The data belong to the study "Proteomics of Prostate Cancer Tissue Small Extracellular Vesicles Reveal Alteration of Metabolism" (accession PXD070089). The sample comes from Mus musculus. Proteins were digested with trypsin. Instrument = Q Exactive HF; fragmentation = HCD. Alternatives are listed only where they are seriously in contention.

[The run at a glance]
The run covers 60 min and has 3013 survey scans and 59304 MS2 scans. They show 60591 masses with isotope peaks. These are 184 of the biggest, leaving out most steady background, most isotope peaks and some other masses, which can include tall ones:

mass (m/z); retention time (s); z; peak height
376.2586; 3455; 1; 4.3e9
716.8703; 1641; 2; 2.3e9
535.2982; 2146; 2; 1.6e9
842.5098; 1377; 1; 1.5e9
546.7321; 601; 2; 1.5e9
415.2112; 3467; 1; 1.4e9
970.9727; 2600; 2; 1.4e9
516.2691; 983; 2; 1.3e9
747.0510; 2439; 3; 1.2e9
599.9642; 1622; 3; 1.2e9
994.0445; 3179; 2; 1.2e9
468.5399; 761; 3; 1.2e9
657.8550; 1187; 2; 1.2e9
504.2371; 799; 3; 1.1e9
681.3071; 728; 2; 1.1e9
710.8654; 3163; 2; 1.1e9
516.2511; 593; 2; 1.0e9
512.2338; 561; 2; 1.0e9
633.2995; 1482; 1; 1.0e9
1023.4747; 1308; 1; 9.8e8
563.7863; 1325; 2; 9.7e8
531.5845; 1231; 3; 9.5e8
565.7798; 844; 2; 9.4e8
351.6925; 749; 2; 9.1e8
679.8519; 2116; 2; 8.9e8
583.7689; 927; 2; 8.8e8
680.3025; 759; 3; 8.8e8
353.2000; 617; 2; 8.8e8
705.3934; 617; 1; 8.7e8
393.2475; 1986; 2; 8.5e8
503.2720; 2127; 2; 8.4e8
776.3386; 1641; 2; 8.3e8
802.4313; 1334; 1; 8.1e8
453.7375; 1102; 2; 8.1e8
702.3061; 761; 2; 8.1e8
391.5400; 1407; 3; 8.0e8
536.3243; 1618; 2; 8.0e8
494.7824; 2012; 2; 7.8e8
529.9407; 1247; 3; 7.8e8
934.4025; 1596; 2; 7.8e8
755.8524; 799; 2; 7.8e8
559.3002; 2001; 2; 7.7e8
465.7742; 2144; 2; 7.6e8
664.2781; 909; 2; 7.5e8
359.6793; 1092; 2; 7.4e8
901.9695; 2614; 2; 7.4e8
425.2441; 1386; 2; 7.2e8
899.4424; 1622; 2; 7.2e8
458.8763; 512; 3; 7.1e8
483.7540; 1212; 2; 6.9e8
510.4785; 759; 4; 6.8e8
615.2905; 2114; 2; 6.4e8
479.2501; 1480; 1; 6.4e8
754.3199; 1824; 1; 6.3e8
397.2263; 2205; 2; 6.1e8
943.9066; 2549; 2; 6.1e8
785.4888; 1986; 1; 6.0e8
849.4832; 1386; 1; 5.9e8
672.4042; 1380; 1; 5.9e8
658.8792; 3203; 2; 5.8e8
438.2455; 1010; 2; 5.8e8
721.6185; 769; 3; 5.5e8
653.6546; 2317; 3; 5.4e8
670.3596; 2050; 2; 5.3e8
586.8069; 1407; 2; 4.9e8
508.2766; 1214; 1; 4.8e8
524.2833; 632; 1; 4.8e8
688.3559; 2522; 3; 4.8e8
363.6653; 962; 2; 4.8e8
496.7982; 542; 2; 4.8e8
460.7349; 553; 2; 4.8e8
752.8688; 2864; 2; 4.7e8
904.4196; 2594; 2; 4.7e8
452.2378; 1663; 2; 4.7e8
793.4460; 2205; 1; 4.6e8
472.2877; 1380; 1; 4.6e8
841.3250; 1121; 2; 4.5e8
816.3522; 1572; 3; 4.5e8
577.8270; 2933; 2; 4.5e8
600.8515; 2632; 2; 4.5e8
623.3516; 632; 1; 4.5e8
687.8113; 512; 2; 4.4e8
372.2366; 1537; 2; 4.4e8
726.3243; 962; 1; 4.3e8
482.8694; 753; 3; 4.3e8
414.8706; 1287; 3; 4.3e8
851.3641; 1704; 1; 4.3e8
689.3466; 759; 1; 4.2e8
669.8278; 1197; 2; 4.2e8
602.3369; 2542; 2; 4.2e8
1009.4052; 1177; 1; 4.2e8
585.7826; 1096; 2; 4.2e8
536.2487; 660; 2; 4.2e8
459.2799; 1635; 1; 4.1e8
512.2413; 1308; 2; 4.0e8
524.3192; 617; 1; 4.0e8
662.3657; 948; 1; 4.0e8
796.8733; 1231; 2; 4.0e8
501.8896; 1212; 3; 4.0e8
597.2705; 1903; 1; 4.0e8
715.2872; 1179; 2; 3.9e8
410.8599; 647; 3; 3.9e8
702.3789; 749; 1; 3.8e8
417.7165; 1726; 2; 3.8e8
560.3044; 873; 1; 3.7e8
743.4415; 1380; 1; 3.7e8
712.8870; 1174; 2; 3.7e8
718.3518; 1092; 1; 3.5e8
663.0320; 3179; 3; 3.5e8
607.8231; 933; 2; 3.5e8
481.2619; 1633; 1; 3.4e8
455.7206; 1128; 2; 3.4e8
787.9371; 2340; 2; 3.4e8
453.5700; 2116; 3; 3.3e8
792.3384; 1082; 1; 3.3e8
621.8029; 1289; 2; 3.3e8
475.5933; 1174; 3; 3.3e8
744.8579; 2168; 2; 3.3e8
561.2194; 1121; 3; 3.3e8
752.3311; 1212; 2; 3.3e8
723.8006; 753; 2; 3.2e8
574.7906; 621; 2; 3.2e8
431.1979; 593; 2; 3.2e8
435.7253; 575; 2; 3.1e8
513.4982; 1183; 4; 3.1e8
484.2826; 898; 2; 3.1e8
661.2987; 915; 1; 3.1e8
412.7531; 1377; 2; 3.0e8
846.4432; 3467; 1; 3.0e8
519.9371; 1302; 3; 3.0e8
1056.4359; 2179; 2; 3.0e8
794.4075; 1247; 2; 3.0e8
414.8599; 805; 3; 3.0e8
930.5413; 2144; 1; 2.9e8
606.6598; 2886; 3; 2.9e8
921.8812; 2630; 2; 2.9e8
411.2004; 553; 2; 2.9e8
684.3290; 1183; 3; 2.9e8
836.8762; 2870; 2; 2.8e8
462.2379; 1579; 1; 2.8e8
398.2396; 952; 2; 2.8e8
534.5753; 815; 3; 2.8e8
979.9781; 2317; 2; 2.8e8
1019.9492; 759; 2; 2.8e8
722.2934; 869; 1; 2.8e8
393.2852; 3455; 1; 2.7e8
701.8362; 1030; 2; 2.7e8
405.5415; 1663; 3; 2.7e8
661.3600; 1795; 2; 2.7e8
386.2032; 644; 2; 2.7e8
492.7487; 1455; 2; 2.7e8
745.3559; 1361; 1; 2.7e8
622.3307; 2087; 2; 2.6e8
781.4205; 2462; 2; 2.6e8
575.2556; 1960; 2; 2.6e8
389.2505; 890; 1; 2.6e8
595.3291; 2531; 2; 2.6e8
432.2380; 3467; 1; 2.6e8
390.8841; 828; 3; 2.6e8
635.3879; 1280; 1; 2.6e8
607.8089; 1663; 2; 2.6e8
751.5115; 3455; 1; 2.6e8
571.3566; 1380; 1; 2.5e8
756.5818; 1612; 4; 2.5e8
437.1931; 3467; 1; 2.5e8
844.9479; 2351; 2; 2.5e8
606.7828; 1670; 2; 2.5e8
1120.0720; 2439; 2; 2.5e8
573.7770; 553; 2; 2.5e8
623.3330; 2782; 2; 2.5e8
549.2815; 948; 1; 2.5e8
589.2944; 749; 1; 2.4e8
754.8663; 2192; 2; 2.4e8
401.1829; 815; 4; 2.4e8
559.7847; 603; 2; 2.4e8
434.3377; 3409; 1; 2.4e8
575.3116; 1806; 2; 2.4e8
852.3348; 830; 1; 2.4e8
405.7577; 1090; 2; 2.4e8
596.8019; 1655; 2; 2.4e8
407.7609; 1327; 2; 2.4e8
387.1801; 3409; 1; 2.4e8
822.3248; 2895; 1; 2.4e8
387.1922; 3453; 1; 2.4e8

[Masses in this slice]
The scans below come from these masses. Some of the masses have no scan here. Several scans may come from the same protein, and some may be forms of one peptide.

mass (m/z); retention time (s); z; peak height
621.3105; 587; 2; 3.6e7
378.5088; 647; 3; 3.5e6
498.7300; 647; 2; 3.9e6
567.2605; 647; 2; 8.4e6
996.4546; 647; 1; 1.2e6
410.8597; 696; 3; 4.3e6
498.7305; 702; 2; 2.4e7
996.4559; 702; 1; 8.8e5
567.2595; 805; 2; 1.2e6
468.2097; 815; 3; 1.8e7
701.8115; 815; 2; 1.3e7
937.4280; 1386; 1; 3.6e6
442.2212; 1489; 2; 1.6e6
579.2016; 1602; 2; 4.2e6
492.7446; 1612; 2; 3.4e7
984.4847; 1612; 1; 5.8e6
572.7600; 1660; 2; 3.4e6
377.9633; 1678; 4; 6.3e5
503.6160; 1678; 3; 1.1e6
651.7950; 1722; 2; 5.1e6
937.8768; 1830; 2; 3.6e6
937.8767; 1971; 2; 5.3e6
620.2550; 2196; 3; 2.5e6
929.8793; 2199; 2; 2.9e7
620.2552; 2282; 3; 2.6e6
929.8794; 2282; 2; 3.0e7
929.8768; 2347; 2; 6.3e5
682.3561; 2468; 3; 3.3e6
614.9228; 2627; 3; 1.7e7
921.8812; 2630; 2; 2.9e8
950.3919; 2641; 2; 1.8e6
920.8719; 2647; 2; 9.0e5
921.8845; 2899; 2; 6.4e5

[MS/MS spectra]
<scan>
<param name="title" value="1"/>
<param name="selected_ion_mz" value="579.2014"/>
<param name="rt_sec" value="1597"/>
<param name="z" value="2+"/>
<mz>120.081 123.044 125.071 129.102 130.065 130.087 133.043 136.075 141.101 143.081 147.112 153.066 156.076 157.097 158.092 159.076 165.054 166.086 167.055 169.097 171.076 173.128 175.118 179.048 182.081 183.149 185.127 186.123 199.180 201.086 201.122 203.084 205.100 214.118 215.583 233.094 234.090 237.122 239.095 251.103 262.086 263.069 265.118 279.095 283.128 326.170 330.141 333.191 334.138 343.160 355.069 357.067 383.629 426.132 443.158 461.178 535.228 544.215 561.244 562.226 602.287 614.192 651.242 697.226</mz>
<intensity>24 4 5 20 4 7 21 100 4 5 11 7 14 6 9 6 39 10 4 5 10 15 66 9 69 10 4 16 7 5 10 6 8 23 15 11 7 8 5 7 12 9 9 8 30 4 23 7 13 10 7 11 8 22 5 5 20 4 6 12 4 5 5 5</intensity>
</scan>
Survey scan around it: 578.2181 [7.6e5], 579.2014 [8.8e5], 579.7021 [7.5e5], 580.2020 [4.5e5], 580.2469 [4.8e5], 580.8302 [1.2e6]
Potential peptides:
1. YDM[+15.9949]MGTC[+57.0215]TY - 80%
2. YDMM[+15.9949]GTC[+57.0215]TY - 15%
Localization is not certain.
Source protein: Mucin-2 (Fcgbpl1, E9PVG8)
Assignments, taking the likeliest candidate:
mz,ion
182.081,y1
283.128,y2
443.158,y3
279.095,b2
426.132,b3
614.192,b5
265.118,y2-H2O
651.242,b6-CH4SO
697.226,b6-H2O
251.103,a2
133.043,C(cam) immonium
136.075,Y immonium

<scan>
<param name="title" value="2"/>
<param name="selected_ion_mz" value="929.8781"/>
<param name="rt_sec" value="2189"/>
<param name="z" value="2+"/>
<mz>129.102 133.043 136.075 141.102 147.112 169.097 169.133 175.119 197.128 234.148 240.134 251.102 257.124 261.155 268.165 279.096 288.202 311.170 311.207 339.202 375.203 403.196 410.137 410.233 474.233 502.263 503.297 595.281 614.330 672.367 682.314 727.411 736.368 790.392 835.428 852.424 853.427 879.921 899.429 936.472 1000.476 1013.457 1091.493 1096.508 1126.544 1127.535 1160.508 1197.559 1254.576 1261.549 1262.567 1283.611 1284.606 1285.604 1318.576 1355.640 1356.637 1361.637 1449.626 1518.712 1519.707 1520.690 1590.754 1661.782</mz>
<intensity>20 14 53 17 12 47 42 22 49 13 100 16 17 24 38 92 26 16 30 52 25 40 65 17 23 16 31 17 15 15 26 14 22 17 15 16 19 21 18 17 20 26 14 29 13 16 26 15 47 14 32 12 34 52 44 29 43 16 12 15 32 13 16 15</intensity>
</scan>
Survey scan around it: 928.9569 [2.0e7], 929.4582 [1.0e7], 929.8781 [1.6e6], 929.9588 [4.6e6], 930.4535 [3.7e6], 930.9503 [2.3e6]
Potential peptides:
1. YDMMGTC[+57.0215]TYTM[+15.9949]AELR - 99%
Source protein: Mucin-2 (Fcgbpl1, E9PVG8)
Assignments:
mz,ion
175.119,y1
288.202,y2
736.368,y6
899.429,y7
1000.476,y8
1160.508,y9
1261.549,y10
1318.576,y11
1449.626,y12
279.096,b2
410.137,b3
672.367,y6-CH4SO
835.428,y7-CH4SO
936.472,y8-CH4SO
1096.508,y9-CH4SO
1197.559,y10-CH4SO
1254.576,y11-CH4SO
251.102,a2
133.043,C(cam) immonium
136.075,Y immonium

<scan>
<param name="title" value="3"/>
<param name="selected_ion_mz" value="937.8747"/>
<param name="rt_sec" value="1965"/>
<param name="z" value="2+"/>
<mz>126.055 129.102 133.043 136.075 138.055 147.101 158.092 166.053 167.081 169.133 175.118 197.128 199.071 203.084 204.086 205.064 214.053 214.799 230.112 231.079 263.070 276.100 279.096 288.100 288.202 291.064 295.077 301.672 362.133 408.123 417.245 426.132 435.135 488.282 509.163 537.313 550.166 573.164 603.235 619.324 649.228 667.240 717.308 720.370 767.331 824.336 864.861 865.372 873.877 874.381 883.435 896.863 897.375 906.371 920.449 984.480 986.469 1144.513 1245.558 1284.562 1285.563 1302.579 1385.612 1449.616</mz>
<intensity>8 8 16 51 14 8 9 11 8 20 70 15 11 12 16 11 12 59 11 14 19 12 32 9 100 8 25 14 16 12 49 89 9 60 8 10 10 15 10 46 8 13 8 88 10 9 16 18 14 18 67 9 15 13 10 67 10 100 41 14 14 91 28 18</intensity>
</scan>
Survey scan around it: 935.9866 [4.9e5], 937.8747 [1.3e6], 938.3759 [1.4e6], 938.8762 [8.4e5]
Against scan 2, the neutral mass is about 15.99 Da heavier. The peaks in common include that scan's b2, y1, y2 and y12. Shifted by that mass: scan 2's b3 to 426.132.
Potential peptides:
1. YDM[+15.9949]M[+15.9949]GTC[+57.0215]TYTMAELR - 99%
Source protein: Mucin-2 (Fcgbpl1, E9PVG8)
Assignments:
mz,ion
175.118,y1
288.202,y2
417.245,y3
488.282,y4
619.324,y5
720.370,y6
883.435,y7
984.480,y8
1144.513,y9
1245.558,y10
1302.579,y11
1449.616,y12
279.096,b2
426.132,b3
573.164,b4
158.092,y1-NH3
1284.562,y11-H2O
1285.563,y11-NH3
1385.612,y12-CH4SO
362.133,b3-CH4SO
408.123,b3-H2O
667.240,b6-CH4SO
203.084,int MA
205.064,int M[+15.9949]G
263.070,int DM[+15.9949]
295.077,int M[+15.9949]M[+15.9949]
133.043,C(cam) immonium
136.075,Y immonium

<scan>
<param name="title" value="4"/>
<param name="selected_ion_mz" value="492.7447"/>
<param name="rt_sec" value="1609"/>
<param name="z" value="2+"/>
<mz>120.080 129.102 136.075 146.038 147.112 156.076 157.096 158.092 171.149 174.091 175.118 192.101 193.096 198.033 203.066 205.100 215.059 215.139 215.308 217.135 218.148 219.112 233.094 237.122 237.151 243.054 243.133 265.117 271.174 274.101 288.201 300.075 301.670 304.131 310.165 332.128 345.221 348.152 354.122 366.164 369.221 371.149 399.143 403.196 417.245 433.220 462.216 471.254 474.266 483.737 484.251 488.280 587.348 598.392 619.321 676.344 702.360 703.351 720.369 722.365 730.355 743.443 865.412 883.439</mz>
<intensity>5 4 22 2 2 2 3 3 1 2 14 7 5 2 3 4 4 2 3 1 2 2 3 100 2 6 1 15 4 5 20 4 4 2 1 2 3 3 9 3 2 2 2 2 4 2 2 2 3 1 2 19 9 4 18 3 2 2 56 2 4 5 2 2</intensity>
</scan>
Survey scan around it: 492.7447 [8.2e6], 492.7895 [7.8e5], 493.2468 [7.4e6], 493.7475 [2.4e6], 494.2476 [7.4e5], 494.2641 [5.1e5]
Relative to scan 3, the neutral mass is about 890.26 Da lighter. Shared peaks include that scan's y1, y2, y3, y4, y5, y6 and y7.
Potential peptides:
1. TYTMAELR - 99%
Source protein: Mucin-2 (Fcgbpl1, E9PVG8)
Assignments:
mz,ion
175.118,y1
288.201,y2
417.245,y3
488.280,y4
619.321,y5
310.165,y5²⁺
720.369,y6
883.439,y7
265.117,b2
366.164,b3
158.092,y1-NH3
271.174,y2-NH3
471.254,y4-NH3
702.360,y6-H2O
348.152,b3-H2O
237.122,a2
483.737,precursor-H2O²⁺
205.100,int TM-CO
215.139,int EL-CO
233.094,int TM
243.133,int EL
304.131,int TMA
332.128,int MAE
136.075,Y immonium

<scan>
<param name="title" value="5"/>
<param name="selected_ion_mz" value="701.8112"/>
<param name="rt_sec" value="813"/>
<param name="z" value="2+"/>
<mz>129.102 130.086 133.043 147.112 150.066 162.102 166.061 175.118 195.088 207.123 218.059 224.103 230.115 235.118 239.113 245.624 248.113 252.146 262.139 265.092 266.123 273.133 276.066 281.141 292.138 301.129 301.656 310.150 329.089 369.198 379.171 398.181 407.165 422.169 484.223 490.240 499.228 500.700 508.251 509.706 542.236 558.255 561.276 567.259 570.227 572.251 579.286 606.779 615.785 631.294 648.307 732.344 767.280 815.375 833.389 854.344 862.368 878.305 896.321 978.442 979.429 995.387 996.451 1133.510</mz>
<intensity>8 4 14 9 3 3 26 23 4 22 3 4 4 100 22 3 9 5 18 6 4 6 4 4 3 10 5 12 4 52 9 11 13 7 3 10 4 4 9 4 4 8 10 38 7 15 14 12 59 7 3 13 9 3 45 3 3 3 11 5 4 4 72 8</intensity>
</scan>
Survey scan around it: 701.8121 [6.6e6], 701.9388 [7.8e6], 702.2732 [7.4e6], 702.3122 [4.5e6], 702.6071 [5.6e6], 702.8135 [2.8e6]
Potential peptides:
1. GDPHYTTFDGHR - 99%
Source protein: Mucin-2 (Fcgbpl1, E9PVG8)
Assignments:
mz,ion
175.118,y1
369.198,y3
484.223,y4
631.294,y5
732.344,y6
833.389,y7
996.451,y8
1133.510,y9
567.259,y9²⁺
615.785,y10²⁺
407.165,b4
570.227,b5
815.375,y7-H2O
978.442,y8-H2O
979.429,y8-NH3
558.255,y9-H2O²⁺
606.779,y10-H2O²⁺
379.171,a4
542.236,a5
195.088,int GH
207.123,int PH-CO
235.118,int PH
273.133,int HY-CO
301.129,int HY
398.181,int PHY
499.228,int PHYT

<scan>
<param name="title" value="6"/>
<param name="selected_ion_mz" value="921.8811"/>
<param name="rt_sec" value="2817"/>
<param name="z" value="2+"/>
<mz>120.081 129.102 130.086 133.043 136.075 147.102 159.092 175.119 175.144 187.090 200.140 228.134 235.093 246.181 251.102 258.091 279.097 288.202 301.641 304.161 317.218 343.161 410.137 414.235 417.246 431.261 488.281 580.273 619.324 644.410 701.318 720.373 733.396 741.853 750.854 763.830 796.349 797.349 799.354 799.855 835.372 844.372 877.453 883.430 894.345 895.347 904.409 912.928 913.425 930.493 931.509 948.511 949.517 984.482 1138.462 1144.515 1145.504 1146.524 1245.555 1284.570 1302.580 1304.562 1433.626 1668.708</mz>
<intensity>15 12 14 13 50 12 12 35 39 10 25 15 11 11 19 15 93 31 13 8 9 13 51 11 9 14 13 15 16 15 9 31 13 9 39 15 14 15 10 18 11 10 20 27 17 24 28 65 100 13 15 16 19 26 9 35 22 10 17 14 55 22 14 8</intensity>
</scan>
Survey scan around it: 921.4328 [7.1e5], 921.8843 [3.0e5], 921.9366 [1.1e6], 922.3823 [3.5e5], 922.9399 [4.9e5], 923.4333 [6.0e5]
Against scan 2, this peptide measures about 15.99 Da lighter. Recurring here: scan 2's b2, b3, y1 and y2. Moved by the same mass: that scan's y6 to 720.373, y7 to 883.430, y8 to 984.482, y9 to 1144.515, y10 to 1245.555.
Potential peptides:
1. YDMMGTC[+57.0215]TYTMAELR - 99%
Source protein: Mucin-2 (Fcgbpl1, E9PVG8)
Assignments:
mz,ion
175.119,y1
288.202,y2
417.246,y3
488.281,y4
619.324,y5
720.373,y6
883.430,y7
984.482,y8
1144.515,y9
1245.555,y10
1302.580,y11
1433.626,y12
279.097,b2
410.137,b3
1284.570,y11-H2O
251.102,a2
133.043,C(cam) immonium
136.075,Y immonium

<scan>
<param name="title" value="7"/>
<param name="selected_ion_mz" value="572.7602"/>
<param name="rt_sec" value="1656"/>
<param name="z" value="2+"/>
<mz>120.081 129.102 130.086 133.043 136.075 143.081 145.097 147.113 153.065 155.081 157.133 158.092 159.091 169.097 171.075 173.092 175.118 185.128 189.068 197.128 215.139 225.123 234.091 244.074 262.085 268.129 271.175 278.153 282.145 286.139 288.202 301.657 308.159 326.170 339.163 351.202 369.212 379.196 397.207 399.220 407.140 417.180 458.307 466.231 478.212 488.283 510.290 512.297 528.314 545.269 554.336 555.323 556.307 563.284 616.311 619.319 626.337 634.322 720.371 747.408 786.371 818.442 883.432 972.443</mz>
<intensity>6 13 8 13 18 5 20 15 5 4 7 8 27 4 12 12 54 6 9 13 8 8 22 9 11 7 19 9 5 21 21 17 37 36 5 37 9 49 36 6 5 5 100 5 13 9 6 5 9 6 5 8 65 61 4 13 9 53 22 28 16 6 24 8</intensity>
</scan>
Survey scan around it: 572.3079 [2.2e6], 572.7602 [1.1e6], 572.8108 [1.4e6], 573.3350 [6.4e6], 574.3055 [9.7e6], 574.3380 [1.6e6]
Compared with scan 4, this peptide measures about 160.03 Da heavier. Shared peaks include scan 4's y1, y2, y4, y5, y6 and y7.
Potential peptides:
1. C[+57.0215]TYTMAELR - 99%
Source protein: Mucin-2 (Fcgbpl1, E9PVG8)
Assignments:
mz,ion
175.118,y1
288.202,y2
488.283,y4
619.319,y5
720.371,y6
883.432,y7
262.085,b2
158.092,y1-NH3
271.175,y2-NH3
244.074,b2-H2O
407.140,b3-H2O
133.043,a1
234.091,a2
136.075,Y immonium

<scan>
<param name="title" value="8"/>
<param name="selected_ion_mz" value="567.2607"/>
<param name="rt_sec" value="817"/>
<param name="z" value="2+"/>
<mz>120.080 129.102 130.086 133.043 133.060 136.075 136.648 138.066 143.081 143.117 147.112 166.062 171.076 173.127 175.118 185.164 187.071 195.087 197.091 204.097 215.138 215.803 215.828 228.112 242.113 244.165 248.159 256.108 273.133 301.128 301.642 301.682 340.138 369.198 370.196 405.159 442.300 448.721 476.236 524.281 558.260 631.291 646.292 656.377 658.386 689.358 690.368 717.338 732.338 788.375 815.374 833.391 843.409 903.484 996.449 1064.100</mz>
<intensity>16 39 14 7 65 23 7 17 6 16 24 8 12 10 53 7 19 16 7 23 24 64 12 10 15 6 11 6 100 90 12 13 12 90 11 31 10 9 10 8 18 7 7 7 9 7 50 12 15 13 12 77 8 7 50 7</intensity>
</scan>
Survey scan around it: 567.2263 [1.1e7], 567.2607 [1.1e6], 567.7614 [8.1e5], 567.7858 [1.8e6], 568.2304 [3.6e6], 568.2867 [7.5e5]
Against scan 5, this peptide measures about 269.10 Da lighter. Shared peaks include scan 5's y1, y3, y5, y6, y7 and y8. Shifted by that mass: scan 5's b5 to 301.128 (b2 here).
Potential peptides:
1. HYTTFDGHR - 99%
Source protein: Mucin-2 (Fcgbpl1, E9PVG8)
Assignments:
mz,ion
175.118,y1
369.198,y3
631.291,y5
732.338,y6
833.391,y7
996.449,y8
301.128,b2
815.374,y7-H2O
273.133,a2
195.087,int GH
120.080,F immonium
136.075,Y immonium

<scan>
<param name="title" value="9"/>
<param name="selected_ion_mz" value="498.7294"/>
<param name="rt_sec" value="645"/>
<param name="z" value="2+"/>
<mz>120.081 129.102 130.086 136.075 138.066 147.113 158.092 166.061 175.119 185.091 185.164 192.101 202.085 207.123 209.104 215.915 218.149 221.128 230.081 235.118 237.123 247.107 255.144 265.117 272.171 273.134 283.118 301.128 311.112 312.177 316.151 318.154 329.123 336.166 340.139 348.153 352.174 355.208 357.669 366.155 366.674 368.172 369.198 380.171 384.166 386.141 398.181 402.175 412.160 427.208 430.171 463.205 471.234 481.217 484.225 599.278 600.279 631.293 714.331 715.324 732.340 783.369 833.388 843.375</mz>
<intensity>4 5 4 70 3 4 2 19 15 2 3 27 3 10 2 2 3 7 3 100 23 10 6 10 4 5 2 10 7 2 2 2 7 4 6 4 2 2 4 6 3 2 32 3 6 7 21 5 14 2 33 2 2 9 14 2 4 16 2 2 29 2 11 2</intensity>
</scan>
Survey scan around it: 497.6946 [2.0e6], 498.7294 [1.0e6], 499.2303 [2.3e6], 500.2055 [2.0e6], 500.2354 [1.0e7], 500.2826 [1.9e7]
Relative to scan 8, the neutral mass is about 137.06 Da lighter. Recurring here: scan 8's y1, y3, y5, y6 and y7.
Potential peptides:
1. YTTFDGHR - 99%
Source protein: Mucin-2 (Fcgbpl1, E9PVG8)
Assignments:
mz,ion
175.119,y1
312.177,y2
369.198,y3
484.225,y4
631.293,y5
316.151,y5²⁺
732.340,y6
366.674,y6²⁺
833.388,y7
265.117,b2
158.092,y1-NH3
352.174,y3-NH3
714.331,y6-H2O
357.669,y6-H2O²⁺
247.107,b2-H2O
348.153,b3-H2O
237.123,a2
120.081,F immonium
136.075,Y immonium

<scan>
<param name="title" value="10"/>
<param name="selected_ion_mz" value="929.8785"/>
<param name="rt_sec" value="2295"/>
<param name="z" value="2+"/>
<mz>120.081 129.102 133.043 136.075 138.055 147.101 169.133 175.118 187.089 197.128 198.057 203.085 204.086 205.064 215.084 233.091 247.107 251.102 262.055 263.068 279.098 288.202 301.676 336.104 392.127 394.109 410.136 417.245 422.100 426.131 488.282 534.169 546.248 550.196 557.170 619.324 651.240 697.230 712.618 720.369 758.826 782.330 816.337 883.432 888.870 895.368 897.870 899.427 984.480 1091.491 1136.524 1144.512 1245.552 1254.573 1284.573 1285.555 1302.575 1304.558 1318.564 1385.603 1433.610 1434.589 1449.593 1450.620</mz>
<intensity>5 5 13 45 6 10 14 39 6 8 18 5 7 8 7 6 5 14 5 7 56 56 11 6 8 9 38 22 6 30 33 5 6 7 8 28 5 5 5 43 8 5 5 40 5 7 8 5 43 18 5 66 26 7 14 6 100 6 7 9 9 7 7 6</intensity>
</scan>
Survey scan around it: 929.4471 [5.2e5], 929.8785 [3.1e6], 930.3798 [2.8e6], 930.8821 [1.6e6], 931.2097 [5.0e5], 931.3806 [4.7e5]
Same precursor as scan 2, but 2 min later. A modification may sit on another residue here, which would move the fragments between the two sites. Recurring here: that scan's b2, b3, y1 and y2.
Potential peptides:
1. YDMM[+15.9949]GTC[+57.0215]TYTMAELR - 70%
2. YDM[+15.9949]MGTC[+57.0215]TYTMAELR - 30%
Localization is not certain.
Source protein: Mucin-2 (Fcgbpl1, E9PVG8)
Assignments, taking the likeliest candidate:
mz,ion
175.118,y1
288.202,y2
417.245,y3
488.282,y4
619.324,y5
720.369,y6
883.432,y7
984.480,y8
1144.512,y9
1245.552,y10
1302.575,y11
279.098,b2
410.136,b3
557.170,b4
1284.573,y11-H2O
1285.555,y11-NH3
392.127,b3-H2O
550.196,b5-CH4SO
651.240,b6-CH4SO
697.230,b6-H2O
251.102,a2
897.870,precursor-CH4SO²⁺
203.085,int MA
205.064,int M[+15.9949]G
336.104,int MM[+15.9949]G
394.109,int DMM[+15.9949]
133.043,C(cam) immonium
136.075,Y immonium

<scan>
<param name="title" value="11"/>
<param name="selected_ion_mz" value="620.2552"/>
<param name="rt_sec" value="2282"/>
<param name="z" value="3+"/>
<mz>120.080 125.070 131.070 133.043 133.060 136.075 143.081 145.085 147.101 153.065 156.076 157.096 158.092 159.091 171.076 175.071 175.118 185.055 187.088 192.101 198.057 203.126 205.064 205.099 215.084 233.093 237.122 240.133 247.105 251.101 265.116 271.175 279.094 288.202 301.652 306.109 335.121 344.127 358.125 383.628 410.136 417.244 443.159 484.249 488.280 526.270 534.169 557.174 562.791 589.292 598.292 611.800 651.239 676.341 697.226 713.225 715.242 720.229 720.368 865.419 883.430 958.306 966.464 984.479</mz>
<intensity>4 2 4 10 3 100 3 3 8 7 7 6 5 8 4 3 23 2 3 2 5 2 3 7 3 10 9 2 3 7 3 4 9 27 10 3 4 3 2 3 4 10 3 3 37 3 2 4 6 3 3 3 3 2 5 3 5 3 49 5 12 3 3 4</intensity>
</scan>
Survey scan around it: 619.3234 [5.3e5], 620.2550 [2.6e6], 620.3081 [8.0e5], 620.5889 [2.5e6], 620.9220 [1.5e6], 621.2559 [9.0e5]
The same neutral mass as scan 2, in a different charge state, but 2 min later. A modification may sit on another residue here, which would move the fragments between the two sites. Recurring here: that scan's b2, b3, y1 and y2.
Potential peptides:
1. YDMM[+15.9949]GTC[+57.0215]TYTMAELR - 95%
Source protein: Mucin-2 (Fcgbpl1, E9PVG8)
Assignments:
mz,ion
175.118,y1
288.202,y2
417.244,y3
488.280,y4
720.368,y6
883.430,y7
984.479,y8
279.094,b2
410.136,b3
557.174,b4
715.242,b6
158.092,y1-NH3
271.175,y2-NH3
301.652,y5-NH3²⁺
865.419,y7-H2O
966.464,y8-H2O
651.239,b6-CH4SO
697.226,b6-H2O
958.306,b8-H2O
251.101,a2
205.064,int M[+15.9949]G
205.099,int TM-CO
215.084,int TM-H2O
233.093,int TM
237.122,int TY-CO
247.105,int TY-H2O
265.116,int TY
306.109,int M[+15.9949]GT
133.043,C(cam) immonium
136.075,Y immonium

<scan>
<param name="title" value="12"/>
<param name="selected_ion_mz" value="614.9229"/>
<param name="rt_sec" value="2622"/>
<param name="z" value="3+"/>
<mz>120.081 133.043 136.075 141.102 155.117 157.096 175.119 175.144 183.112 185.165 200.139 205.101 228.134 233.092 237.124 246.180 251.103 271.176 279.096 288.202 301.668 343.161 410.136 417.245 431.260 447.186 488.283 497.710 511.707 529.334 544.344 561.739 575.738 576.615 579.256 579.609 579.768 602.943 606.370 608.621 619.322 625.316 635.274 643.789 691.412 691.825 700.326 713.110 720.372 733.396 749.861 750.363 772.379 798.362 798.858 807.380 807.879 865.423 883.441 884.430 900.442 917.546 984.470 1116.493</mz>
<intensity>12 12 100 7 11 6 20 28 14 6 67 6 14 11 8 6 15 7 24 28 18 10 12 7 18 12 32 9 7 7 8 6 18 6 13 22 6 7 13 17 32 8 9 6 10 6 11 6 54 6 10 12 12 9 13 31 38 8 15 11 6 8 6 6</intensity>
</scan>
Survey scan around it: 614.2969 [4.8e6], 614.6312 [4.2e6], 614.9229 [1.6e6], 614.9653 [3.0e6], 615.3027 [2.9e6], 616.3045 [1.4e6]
The same neutral mass as scan 6, at another charge, but 3 min earlier. Shared peaks include scan 6's y1, y2, y3, y4, y5, y6, y7 and y8.
Potential peptides:
1. YDMMGTC[+57.0215]TYTMAELR - 99%
Source protein: Mucin-2 (Fcgbpl1, E9PVG8)
Assignments:
mz,ion
175.119,y1
288.202,y2
417.245,y3
488.283,y4
619.322,y5
720.372,y6
883.441,y7
984.470,y8
279.096,b2
410.136,b3
271.176,y2-NH3
865.423,y7-H2O
251.103,a2
133.043,C(cam) immonium
136.075,Y immonium

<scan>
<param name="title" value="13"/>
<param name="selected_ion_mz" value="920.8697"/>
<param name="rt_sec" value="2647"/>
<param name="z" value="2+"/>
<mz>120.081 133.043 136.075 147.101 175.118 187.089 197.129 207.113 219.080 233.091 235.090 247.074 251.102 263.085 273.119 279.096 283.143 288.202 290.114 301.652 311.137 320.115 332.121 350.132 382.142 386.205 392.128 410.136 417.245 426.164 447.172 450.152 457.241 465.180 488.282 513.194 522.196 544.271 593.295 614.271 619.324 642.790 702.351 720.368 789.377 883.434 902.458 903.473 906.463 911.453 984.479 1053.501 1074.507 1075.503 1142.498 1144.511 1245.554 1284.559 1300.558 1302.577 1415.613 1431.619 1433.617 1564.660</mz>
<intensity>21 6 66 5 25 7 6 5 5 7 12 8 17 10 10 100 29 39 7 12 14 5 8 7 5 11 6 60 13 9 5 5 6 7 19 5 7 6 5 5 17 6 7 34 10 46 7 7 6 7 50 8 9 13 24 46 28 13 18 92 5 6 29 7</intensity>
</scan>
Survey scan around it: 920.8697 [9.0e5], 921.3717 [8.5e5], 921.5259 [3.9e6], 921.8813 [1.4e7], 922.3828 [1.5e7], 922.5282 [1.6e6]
Potential peptides:
1. YDMM[+15.9949]GT[-18.0106]C[+57.0215]TYTMAELR - 30%
2. YD[-18.0106]MM[+15.9949]GTC[+57.0215]TYTMAELR - 20%
3. other - 50%
Localization is not certain.
Source protein: Mucin-2 (Fcgbpl1, E9PVG8), if the peptide is right
Assignments, taking the likeliest candidate:
mz,ion
175.118,y1
288.202,y2
417.245,y3
488.282,y4
619.324,y5
720.368,y6
883.434,y7
984.479,y8
1144.511,y9
614.271,y10²⁺
1284.559,y11
642.790,y11²⁺
279.096,b2
410.136,b3
702.351,y6-H2O
392.128,b3-H2O
251.102,a2
382.142,a3
219.080,int DM-CO
247.074,int DM
133.043,C(cam) immonium
136.075,Y immonium

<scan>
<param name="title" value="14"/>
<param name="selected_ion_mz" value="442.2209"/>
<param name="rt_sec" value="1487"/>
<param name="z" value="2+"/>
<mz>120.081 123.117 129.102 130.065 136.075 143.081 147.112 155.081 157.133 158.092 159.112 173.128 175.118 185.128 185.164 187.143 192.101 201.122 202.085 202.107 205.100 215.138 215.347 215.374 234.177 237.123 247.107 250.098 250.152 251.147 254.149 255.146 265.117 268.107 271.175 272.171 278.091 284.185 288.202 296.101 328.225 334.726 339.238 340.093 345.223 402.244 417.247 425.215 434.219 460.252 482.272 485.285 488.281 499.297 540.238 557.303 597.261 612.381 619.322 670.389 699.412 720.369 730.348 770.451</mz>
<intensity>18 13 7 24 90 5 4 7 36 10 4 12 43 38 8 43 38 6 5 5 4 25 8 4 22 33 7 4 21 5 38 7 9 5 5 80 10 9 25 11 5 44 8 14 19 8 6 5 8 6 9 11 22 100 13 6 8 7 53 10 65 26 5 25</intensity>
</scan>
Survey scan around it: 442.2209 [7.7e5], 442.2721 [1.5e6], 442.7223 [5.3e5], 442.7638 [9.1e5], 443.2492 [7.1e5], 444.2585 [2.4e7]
Relative to scan 4, this peptide measures about 101.05 Da lighter. Shared peaks include scan 4's y1, y2, y3, y4, y5 and y6. Shifted by that mass: that scan's b3 to 265.117 (b2 here).
Potential peptides:
1. YTMAELR - 99%
Source protein: Mucin-2 (Fcgbpl1, E9PVG8)
Assignments:
mz,ion
175.118,y1
288.202,y2
417.247,y3
488.281,y4
619.322,y5
720.369,y6
265.117,b2
158.092,y1-NH3
271.175,y2-NH3
247.107,b2-H2O
237.123,a2
136.075,Y immonium

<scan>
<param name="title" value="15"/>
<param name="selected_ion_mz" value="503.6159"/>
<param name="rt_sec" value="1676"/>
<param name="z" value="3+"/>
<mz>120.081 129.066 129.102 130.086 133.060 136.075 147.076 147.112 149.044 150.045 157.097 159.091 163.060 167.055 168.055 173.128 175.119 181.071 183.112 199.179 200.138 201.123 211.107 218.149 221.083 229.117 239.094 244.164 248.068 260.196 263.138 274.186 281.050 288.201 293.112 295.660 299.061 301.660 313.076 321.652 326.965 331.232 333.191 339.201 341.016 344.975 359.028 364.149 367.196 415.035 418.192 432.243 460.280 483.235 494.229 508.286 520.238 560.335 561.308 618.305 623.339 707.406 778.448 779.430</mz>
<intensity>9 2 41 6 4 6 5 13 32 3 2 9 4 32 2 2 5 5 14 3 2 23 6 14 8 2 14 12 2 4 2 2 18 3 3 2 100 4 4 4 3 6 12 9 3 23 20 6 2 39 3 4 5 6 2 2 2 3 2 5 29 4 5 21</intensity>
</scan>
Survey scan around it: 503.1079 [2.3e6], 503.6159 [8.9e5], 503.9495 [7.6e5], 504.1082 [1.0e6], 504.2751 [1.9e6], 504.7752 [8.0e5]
Potential peptides:
1. SSKDSLLAFKVDAK - 90%
Source protein: Mucin-2 (Fcgbpl1, E9PVG8)
Assignments:
mz,ion
147.112,y1
218.149,y2
432.243,y4
560.335,y5
707.406,y6
778.448,y7
418.192,b4
618.305,b6
129.102,y1-H2O
130.086,y1-NH3
200.138,y2-H2O
201.123,y2-NH3
147.076,a2
120.081,F immonium

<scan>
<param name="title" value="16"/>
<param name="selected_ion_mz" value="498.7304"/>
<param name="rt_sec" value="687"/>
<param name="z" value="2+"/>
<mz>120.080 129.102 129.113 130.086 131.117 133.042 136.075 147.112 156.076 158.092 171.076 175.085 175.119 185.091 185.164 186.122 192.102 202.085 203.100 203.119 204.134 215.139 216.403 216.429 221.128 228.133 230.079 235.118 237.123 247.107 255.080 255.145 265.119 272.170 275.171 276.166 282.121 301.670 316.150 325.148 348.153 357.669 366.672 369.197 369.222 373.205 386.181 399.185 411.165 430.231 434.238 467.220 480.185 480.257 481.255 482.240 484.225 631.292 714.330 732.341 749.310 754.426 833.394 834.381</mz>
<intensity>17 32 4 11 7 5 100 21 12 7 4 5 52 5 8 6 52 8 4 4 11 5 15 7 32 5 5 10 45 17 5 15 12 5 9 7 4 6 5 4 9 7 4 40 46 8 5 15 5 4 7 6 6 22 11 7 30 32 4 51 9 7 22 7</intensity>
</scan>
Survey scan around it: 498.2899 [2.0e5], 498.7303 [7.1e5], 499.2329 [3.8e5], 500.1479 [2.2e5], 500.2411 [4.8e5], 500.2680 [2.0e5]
Same precursor as scan 9. Shared peaks include scan 9's y1, y3, y4, y5, y5²⁺, y6, y6²⁺ and y7.
Potential peptides:
1. YTTFDGHR - 99%
Source protein: Mucin-2 (Fcgbpl1, E9PVG8)
Assignments:
mz,ion
175.119,y1
369.197,y3
484.225,y4
631.292,y5
316.150,y5²⁺
732.341,y6
366.672,y6²⁺
833.394,y7
265.119,b2
158.092,y1-NH3
714.330,y6-H2O
357.669,y6-H2O²⁺
247.107,b2-H2O
348.153,b3-H2O
237.123,a2
185.091,int TT-H2O
203.100,int TT
120.080,F immonium
129.113,R immonium
136.075,Y immonium

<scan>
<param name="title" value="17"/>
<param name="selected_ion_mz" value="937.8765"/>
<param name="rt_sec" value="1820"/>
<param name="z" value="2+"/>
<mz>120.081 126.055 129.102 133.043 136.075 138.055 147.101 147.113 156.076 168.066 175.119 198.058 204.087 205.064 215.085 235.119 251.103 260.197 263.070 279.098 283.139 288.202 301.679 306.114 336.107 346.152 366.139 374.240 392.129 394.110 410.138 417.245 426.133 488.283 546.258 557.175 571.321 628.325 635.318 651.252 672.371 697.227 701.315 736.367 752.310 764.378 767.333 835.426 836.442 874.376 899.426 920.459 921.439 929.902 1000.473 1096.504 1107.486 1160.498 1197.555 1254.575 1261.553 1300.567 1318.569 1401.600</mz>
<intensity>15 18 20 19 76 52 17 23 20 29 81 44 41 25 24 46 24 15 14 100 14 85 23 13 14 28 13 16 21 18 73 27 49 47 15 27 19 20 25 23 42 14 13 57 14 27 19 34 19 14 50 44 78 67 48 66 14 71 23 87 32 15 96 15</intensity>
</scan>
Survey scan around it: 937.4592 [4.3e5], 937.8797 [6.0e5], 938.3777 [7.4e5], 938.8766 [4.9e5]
Same precursor as scan 3, but 2 min earlier. A modification may sit on another residue here, which would move the fragments between the two sites. Shared peaks include scan 3's b2, y1, y2, y3 and y4.
Potential peptides:
1. YDMM[+15.9949]GTC[+57.0215]TYTM[+15.9949]AELR - 75%
2. YDM[+15.9949]MGTC[+57.0215]TYTM[+15.9949]AELR - 25%
Localization is not certain.
Source protein: Mucin-2 (Fcgbpl1, E9PVG8)
Assignments, taking the likeliest candidate:
mz,ion
175.119,y1
288.202,y2
417.245,y3
488.283,y4
635.318,y5
736.367,y6
899.426,y7
1000.473,y8
1160.498,y9
1261.553,y10
1318.569,y11
279.098,b2
410.138,b3
557.175,b4
571.321,y5-CH4SO
672.371,y6-CH4SO
835.426,y7-CH4SO
1096.504,y9-CH4SO
1197.555,y10-CH4SO
1254.575,y11-CH4SO
1300.567,y11-H2O
392.129,b3-H2O
697.227,b6-H2O
251.103,a2
205.064,int M[+15.9949]G
306.114,int M[+15.9949]GT
336.107,int MM[+15.9949]G
394.110,int DMM[+15.9949]
133.043,C(cam) immonium
136.075,Y immonium

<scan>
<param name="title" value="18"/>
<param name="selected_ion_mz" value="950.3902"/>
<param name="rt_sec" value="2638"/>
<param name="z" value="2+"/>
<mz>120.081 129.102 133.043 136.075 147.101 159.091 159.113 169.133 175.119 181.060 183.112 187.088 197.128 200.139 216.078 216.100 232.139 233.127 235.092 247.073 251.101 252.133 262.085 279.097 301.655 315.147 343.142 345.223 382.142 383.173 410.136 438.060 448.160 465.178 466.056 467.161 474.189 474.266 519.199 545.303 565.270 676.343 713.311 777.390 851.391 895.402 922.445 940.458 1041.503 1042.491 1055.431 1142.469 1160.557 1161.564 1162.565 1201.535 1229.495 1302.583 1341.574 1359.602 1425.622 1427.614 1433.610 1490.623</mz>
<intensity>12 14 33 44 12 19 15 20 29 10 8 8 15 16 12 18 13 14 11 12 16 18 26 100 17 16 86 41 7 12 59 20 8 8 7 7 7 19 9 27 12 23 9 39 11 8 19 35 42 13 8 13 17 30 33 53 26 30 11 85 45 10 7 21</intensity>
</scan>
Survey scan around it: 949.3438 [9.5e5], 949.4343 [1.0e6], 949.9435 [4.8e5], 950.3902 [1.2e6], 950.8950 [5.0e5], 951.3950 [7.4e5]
Potential peptides:
1. YDMMGTC[+57.0215]TYTMAE[+57.0215]LR - 30%
2. other - 70%
Source protein: Mucin-2 (Fcgbpl1, E9PVG8), if the peptide is right
Assignments:
mz,ion
175.119,y1
474.266,y3
545.303,y4
676.343,y5
777.390,y6
940.458,y7
1041.503,y8
1201.535,y9
1302.583,y10
1359.602,y11
279.097,b2
410.136,b3
922.445,y7-H2O
251.101,a2
382.142,a3
247.073,int DM
262.085,int TC[+57.0215]
133.043,C(cam) immonium
136.075,Y immonium

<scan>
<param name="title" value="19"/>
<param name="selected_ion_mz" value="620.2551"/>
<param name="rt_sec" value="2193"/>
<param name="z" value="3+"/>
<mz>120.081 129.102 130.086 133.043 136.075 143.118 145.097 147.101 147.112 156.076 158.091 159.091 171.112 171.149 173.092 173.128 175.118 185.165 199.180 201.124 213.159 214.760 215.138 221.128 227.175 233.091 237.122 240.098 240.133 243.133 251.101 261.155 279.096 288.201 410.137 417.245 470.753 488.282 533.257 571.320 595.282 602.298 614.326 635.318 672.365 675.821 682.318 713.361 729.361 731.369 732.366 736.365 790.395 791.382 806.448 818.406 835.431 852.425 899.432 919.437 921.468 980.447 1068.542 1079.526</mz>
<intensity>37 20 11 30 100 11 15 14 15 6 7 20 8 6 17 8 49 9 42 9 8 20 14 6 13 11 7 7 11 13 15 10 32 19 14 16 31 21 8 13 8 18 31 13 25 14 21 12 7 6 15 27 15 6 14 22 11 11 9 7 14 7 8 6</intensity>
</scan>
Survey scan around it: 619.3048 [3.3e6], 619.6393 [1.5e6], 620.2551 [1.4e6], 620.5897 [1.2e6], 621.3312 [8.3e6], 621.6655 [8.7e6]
Same precursor as scan 11. A modification may sit on another residue here, which would move the fragments between the two sites. Shared peaks include that scan's b2, b3, y1, y2, y3 and y4.
Potential peptides:
1. YDMMGTC[+57.0215]TYTM[+15.9949]AELR - 99%
Source protein: Mucin-2 (Fcgbpl1, E9PVG8)
Assignments:
mz,ion
175.118,y1
288.201,y2
417.245,y3
488.282,y4
635.318,y5
736.365,y6
899.432,y7
279.096,b2
410.137,b3
158.091,y1-NH3
571.320,y5-CH4SO
672.365,y6-CH4SO
835.431,y7-CH4SO
251.101,a2
133.043,C(cam) immonium
136.075,Y immonium

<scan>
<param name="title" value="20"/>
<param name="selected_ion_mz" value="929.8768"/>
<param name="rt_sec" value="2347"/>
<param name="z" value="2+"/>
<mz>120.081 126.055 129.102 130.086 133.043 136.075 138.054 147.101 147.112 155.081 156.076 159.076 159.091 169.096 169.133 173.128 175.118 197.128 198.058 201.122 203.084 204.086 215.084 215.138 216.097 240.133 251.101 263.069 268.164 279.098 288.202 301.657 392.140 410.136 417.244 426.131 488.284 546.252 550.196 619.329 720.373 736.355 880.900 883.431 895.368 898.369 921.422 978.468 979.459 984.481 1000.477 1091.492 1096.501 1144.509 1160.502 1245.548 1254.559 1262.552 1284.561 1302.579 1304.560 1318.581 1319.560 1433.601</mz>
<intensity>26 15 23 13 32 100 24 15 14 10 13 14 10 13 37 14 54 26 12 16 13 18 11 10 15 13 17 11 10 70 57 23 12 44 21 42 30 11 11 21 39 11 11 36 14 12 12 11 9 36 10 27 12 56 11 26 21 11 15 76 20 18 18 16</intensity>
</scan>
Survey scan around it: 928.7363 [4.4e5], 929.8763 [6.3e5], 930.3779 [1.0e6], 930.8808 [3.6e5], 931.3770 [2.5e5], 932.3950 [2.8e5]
Same precursor as scan 2, but 3 min later. A modification may sit on another residue here, which would move the fragments between the two sites. Shared peaks include that scan's b2, y1 and y2.
Potential peptides:
1. YDM[+15.9949]MGTC[+57.0215]TYTMAELR - 80%
2. YDMM[+15.9949]GTC[+57.0215]TYTMAELR - 15%
Localization is not certain.
Source protein: Mucin-2 (Fcgbpl1, E9PVG8)
Assignments, taking the likeliest candidate:
mz,ion
175.118,y1
288.202,y2
417.244,y3
488.284,y4
619.329,y5
720.373,y6
883.431,y7
984.481,y8
1144.509,y9
1245.548,y10
1302.579,y11
1433.601,y12
279.098,b2
426.131,b3
1284.561,y11-H2O
550.196,b5-CH4SO
251.101,a2
159.076,int GT
203.084,int MA
263.069,int DM[+15.9949]
133.043,C(cam) immonium
136.075,Y immonium

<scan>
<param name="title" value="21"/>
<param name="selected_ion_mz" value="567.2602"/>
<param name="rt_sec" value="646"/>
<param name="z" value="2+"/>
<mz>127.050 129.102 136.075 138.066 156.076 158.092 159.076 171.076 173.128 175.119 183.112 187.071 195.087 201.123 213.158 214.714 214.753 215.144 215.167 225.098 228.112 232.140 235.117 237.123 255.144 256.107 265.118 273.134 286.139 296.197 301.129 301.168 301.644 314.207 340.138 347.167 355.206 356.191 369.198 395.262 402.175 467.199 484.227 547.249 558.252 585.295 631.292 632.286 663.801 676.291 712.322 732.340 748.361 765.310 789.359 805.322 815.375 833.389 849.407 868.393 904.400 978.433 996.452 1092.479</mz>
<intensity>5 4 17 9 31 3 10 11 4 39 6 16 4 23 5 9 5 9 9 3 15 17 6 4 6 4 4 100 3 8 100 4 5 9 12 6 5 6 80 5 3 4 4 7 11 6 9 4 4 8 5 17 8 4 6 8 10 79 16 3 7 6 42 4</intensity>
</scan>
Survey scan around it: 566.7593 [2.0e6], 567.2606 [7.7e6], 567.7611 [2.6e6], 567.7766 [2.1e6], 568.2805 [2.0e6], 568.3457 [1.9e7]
The same precursor as scan 8, but 3 min earlier. Recurring here: that scan's b2, y1, y3, y5, y6, y7 and y8.
Potential peptides:
1. HYTTFDGHR - 99%
Source protein: Mucin-2 (Fcgbpl1, E9PVG8)
Assignments:
mz,ion
175.119,y1
369.198,y3
484.227,y4
631.292,y5
732.340,y6
833.389,y7
996.452,y8
301.129,b2
402.175,b3
158.092,y1-NH3
467.199,y4-NH3
815.375,y7-H2O
978.433,y8-H2O
632.286,b5-H2O
273.134,a2
558.252,precursor-H2O²⁺
195.087,int GH
237.123,int YT-CO
265.118,int YT
136.075,Y immonium

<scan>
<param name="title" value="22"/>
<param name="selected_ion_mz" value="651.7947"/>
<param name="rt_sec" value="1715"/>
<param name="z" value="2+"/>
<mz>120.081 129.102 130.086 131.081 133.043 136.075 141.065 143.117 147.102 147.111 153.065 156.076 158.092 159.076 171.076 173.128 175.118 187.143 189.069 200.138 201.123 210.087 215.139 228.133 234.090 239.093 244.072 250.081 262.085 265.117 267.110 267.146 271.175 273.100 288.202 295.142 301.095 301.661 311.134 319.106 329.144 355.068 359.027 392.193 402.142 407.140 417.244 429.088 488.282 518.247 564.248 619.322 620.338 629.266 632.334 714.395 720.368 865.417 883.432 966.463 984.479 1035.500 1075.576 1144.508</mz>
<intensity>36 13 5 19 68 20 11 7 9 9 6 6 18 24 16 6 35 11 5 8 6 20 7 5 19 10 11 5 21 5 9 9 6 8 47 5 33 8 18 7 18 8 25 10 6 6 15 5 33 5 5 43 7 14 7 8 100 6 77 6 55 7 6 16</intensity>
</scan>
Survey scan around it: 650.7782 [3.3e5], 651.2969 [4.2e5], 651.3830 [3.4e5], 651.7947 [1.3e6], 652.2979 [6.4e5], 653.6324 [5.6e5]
Relative to scan 7, this peptide measures about 158.07 Da heavier. The peaks in common include scan 7's y1, y2, y4, y5, y6 and y7.
Potential peptides:
1. GTC[+57.0215]TYTMAELR - 99%
Source protein: Mucin-2 (Fcgbpl1, E9PVG8)
Assignments:
mz,ion
175.118,y1
288.202,y2
417.244,y3
488.282,y4
619.322,y5
720.368,y6
883.432,y7
984.479,y8
1144.508,y9
159.076,b2
319.106,b3
158.092,y1-NH3
271.175,y2-NH3
865.417,y7-H2O
966.463,y8-H2O
564.248,y9-NH3²⁺
141.065,b2-H2O
301.095,b3-H2O
402.142,b4-H2O
131.081,a2
234.090,int TC[+57.0215]-CO
244.072,int TC[+57.0215]-H2O
262.085,int TC[+57.0215]
265.117,int TY
133.043,C(cam) immonium
136.075,Y immonium

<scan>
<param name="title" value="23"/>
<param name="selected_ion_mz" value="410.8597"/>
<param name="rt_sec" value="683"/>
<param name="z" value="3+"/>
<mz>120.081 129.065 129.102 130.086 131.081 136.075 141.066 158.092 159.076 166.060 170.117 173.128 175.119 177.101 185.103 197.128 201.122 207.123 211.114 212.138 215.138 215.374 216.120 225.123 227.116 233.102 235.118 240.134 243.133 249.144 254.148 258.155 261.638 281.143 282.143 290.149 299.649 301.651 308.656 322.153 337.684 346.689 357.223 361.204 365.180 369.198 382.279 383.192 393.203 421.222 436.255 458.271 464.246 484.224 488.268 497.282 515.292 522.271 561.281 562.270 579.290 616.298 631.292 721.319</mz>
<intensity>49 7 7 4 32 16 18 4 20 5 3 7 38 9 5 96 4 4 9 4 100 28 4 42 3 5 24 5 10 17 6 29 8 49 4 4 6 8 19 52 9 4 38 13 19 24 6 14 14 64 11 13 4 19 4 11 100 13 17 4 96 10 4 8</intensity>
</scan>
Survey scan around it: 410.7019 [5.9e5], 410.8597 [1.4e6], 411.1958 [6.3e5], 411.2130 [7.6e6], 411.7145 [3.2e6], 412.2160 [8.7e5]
Potential peptides:
1. PHYTTFDGHR - 45%
2. other - 55%
Source protein: Mucin-2 (Fcgbpl1, E9PVG8), if the peptide is right
Assignments:
mz,ion
175.119,y1
369.198,y3
185.103,y3²⁺
484.224,y4
631.292,y5
235.118,b2
158.092,y1-NH3
207.123,a2
120.081,F immonium
136.075,Y immonium

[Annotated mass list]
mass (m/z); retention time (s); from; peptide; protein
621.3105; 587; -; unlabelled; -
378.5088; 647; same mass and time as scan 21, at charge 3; HYTTFDGHR; Fcgbpl1
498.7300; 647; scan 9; YTTFDGHR; Fcgbpl1
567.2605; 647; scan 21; HYTTFDGHR; Fcgbpl1
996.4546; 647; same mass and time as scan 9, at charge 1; YTTFDGHR; Fcgbpl1
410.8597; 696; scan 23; PHYTTFDGHR (only a guess); Fcgbpl1, if the peptide is right
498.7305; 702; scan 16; YTTFDGHR; Fcgbpl1
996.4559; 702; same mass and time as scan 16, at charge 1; YTTFDGHR; Fcgbpl1
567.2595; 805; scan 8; HYTTFDGHR; Fcgbpl1
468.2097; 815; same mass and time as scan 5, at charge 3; GDPHYTTFDGHR; Fcgbpl1
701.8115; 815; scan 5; GDPHYTTFDGHR; Fcgbpl1
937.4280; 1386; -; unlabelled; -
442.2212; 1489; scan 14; YTMAELR; Fcgbpl1
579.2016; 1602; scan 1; YDM[+15.9949]MGTC[+57.0215]TY (site uncertain); Fcgbpl1
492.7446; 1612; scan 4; TYTMAELR; Fcgbpl1
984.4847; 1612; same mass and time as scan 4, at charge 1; TYTMAELR; Fcgbpl1
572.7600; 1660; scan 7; C[+57.0215]TYTMAELR; Fcgbpl1
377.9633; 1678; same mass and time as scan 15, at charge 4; SSKDSLLAFKVDAK; Fcgbpl1
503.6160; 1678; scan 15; SSKDSLLAFKVDAK; Fcgbpl1
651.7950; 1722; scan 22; GTC[+57.0215]TYTMAELR; Fcgbpl1
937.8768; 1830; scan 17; YDMM[+15.9949]GTC[+57.0215]TYTM[+15.9949]AELR (site uncertain); Fcgbpl1
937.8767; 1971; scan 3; YDM[+15.9949]M[+15.9949]GTC[+57.0215]TYTMAELR; Fcgbpl1
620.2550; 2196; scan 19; YDMMGTC[+57.0215]TYTM[+15.9949]AELR; Fcgbpl1
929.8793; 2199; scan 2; YDMMGTC[+57.0215]TYTM[+15.9949]AELR; Fcgbpl1
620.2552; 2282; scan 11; YDMM[+15.9949]GTC[+57.0215]TYTMAELR; Fcgbpl1
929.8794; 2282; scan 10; YDMM[+15.9949]GTC[+57.0215]TYTMAELR (site uncertain); Fcgbpl1
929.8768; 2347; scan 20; YDM[+15.9949]MGTC[+57.0215]TYTMAELR (site uncertain); Fcgbpl1
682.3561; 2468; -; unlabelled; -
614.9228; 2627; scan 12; YDMMGTC[+57.0215]TYTMAELR; Fcgbpl1
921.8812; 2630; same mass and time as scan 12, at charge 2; YDMMGTC[+57.0215]TYTMAELR; Fcgbpl1
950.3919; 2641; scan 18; YDMMGTC[+57.0215]TYTMAE[+57.0215]LR (only a guess); Fcgbpl1, if the peptide is right
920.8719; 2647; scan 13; YDMM[+15.9949]GT[-18.0106]C[+57.0215]TYTMAELR (only a guess); Fcgbpl1, if the peptide is right
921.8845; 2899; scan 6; YDMMGTC[+57.0215]TYTMAELR; Fcgbpl1

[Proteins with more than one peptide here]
- Scans 1, 2, 3, 4, 5, 6, 7, 8, 9, 10, 11, 12, 14, 15, 16, 17, 19, 20, 21 and 22: 10 peptides of Mucin-2 (Fcgbpl1, E9PVG8). These scans cover residues 60-100 of its 2581 residues. Scans 13, 18 and 23 may belong here too.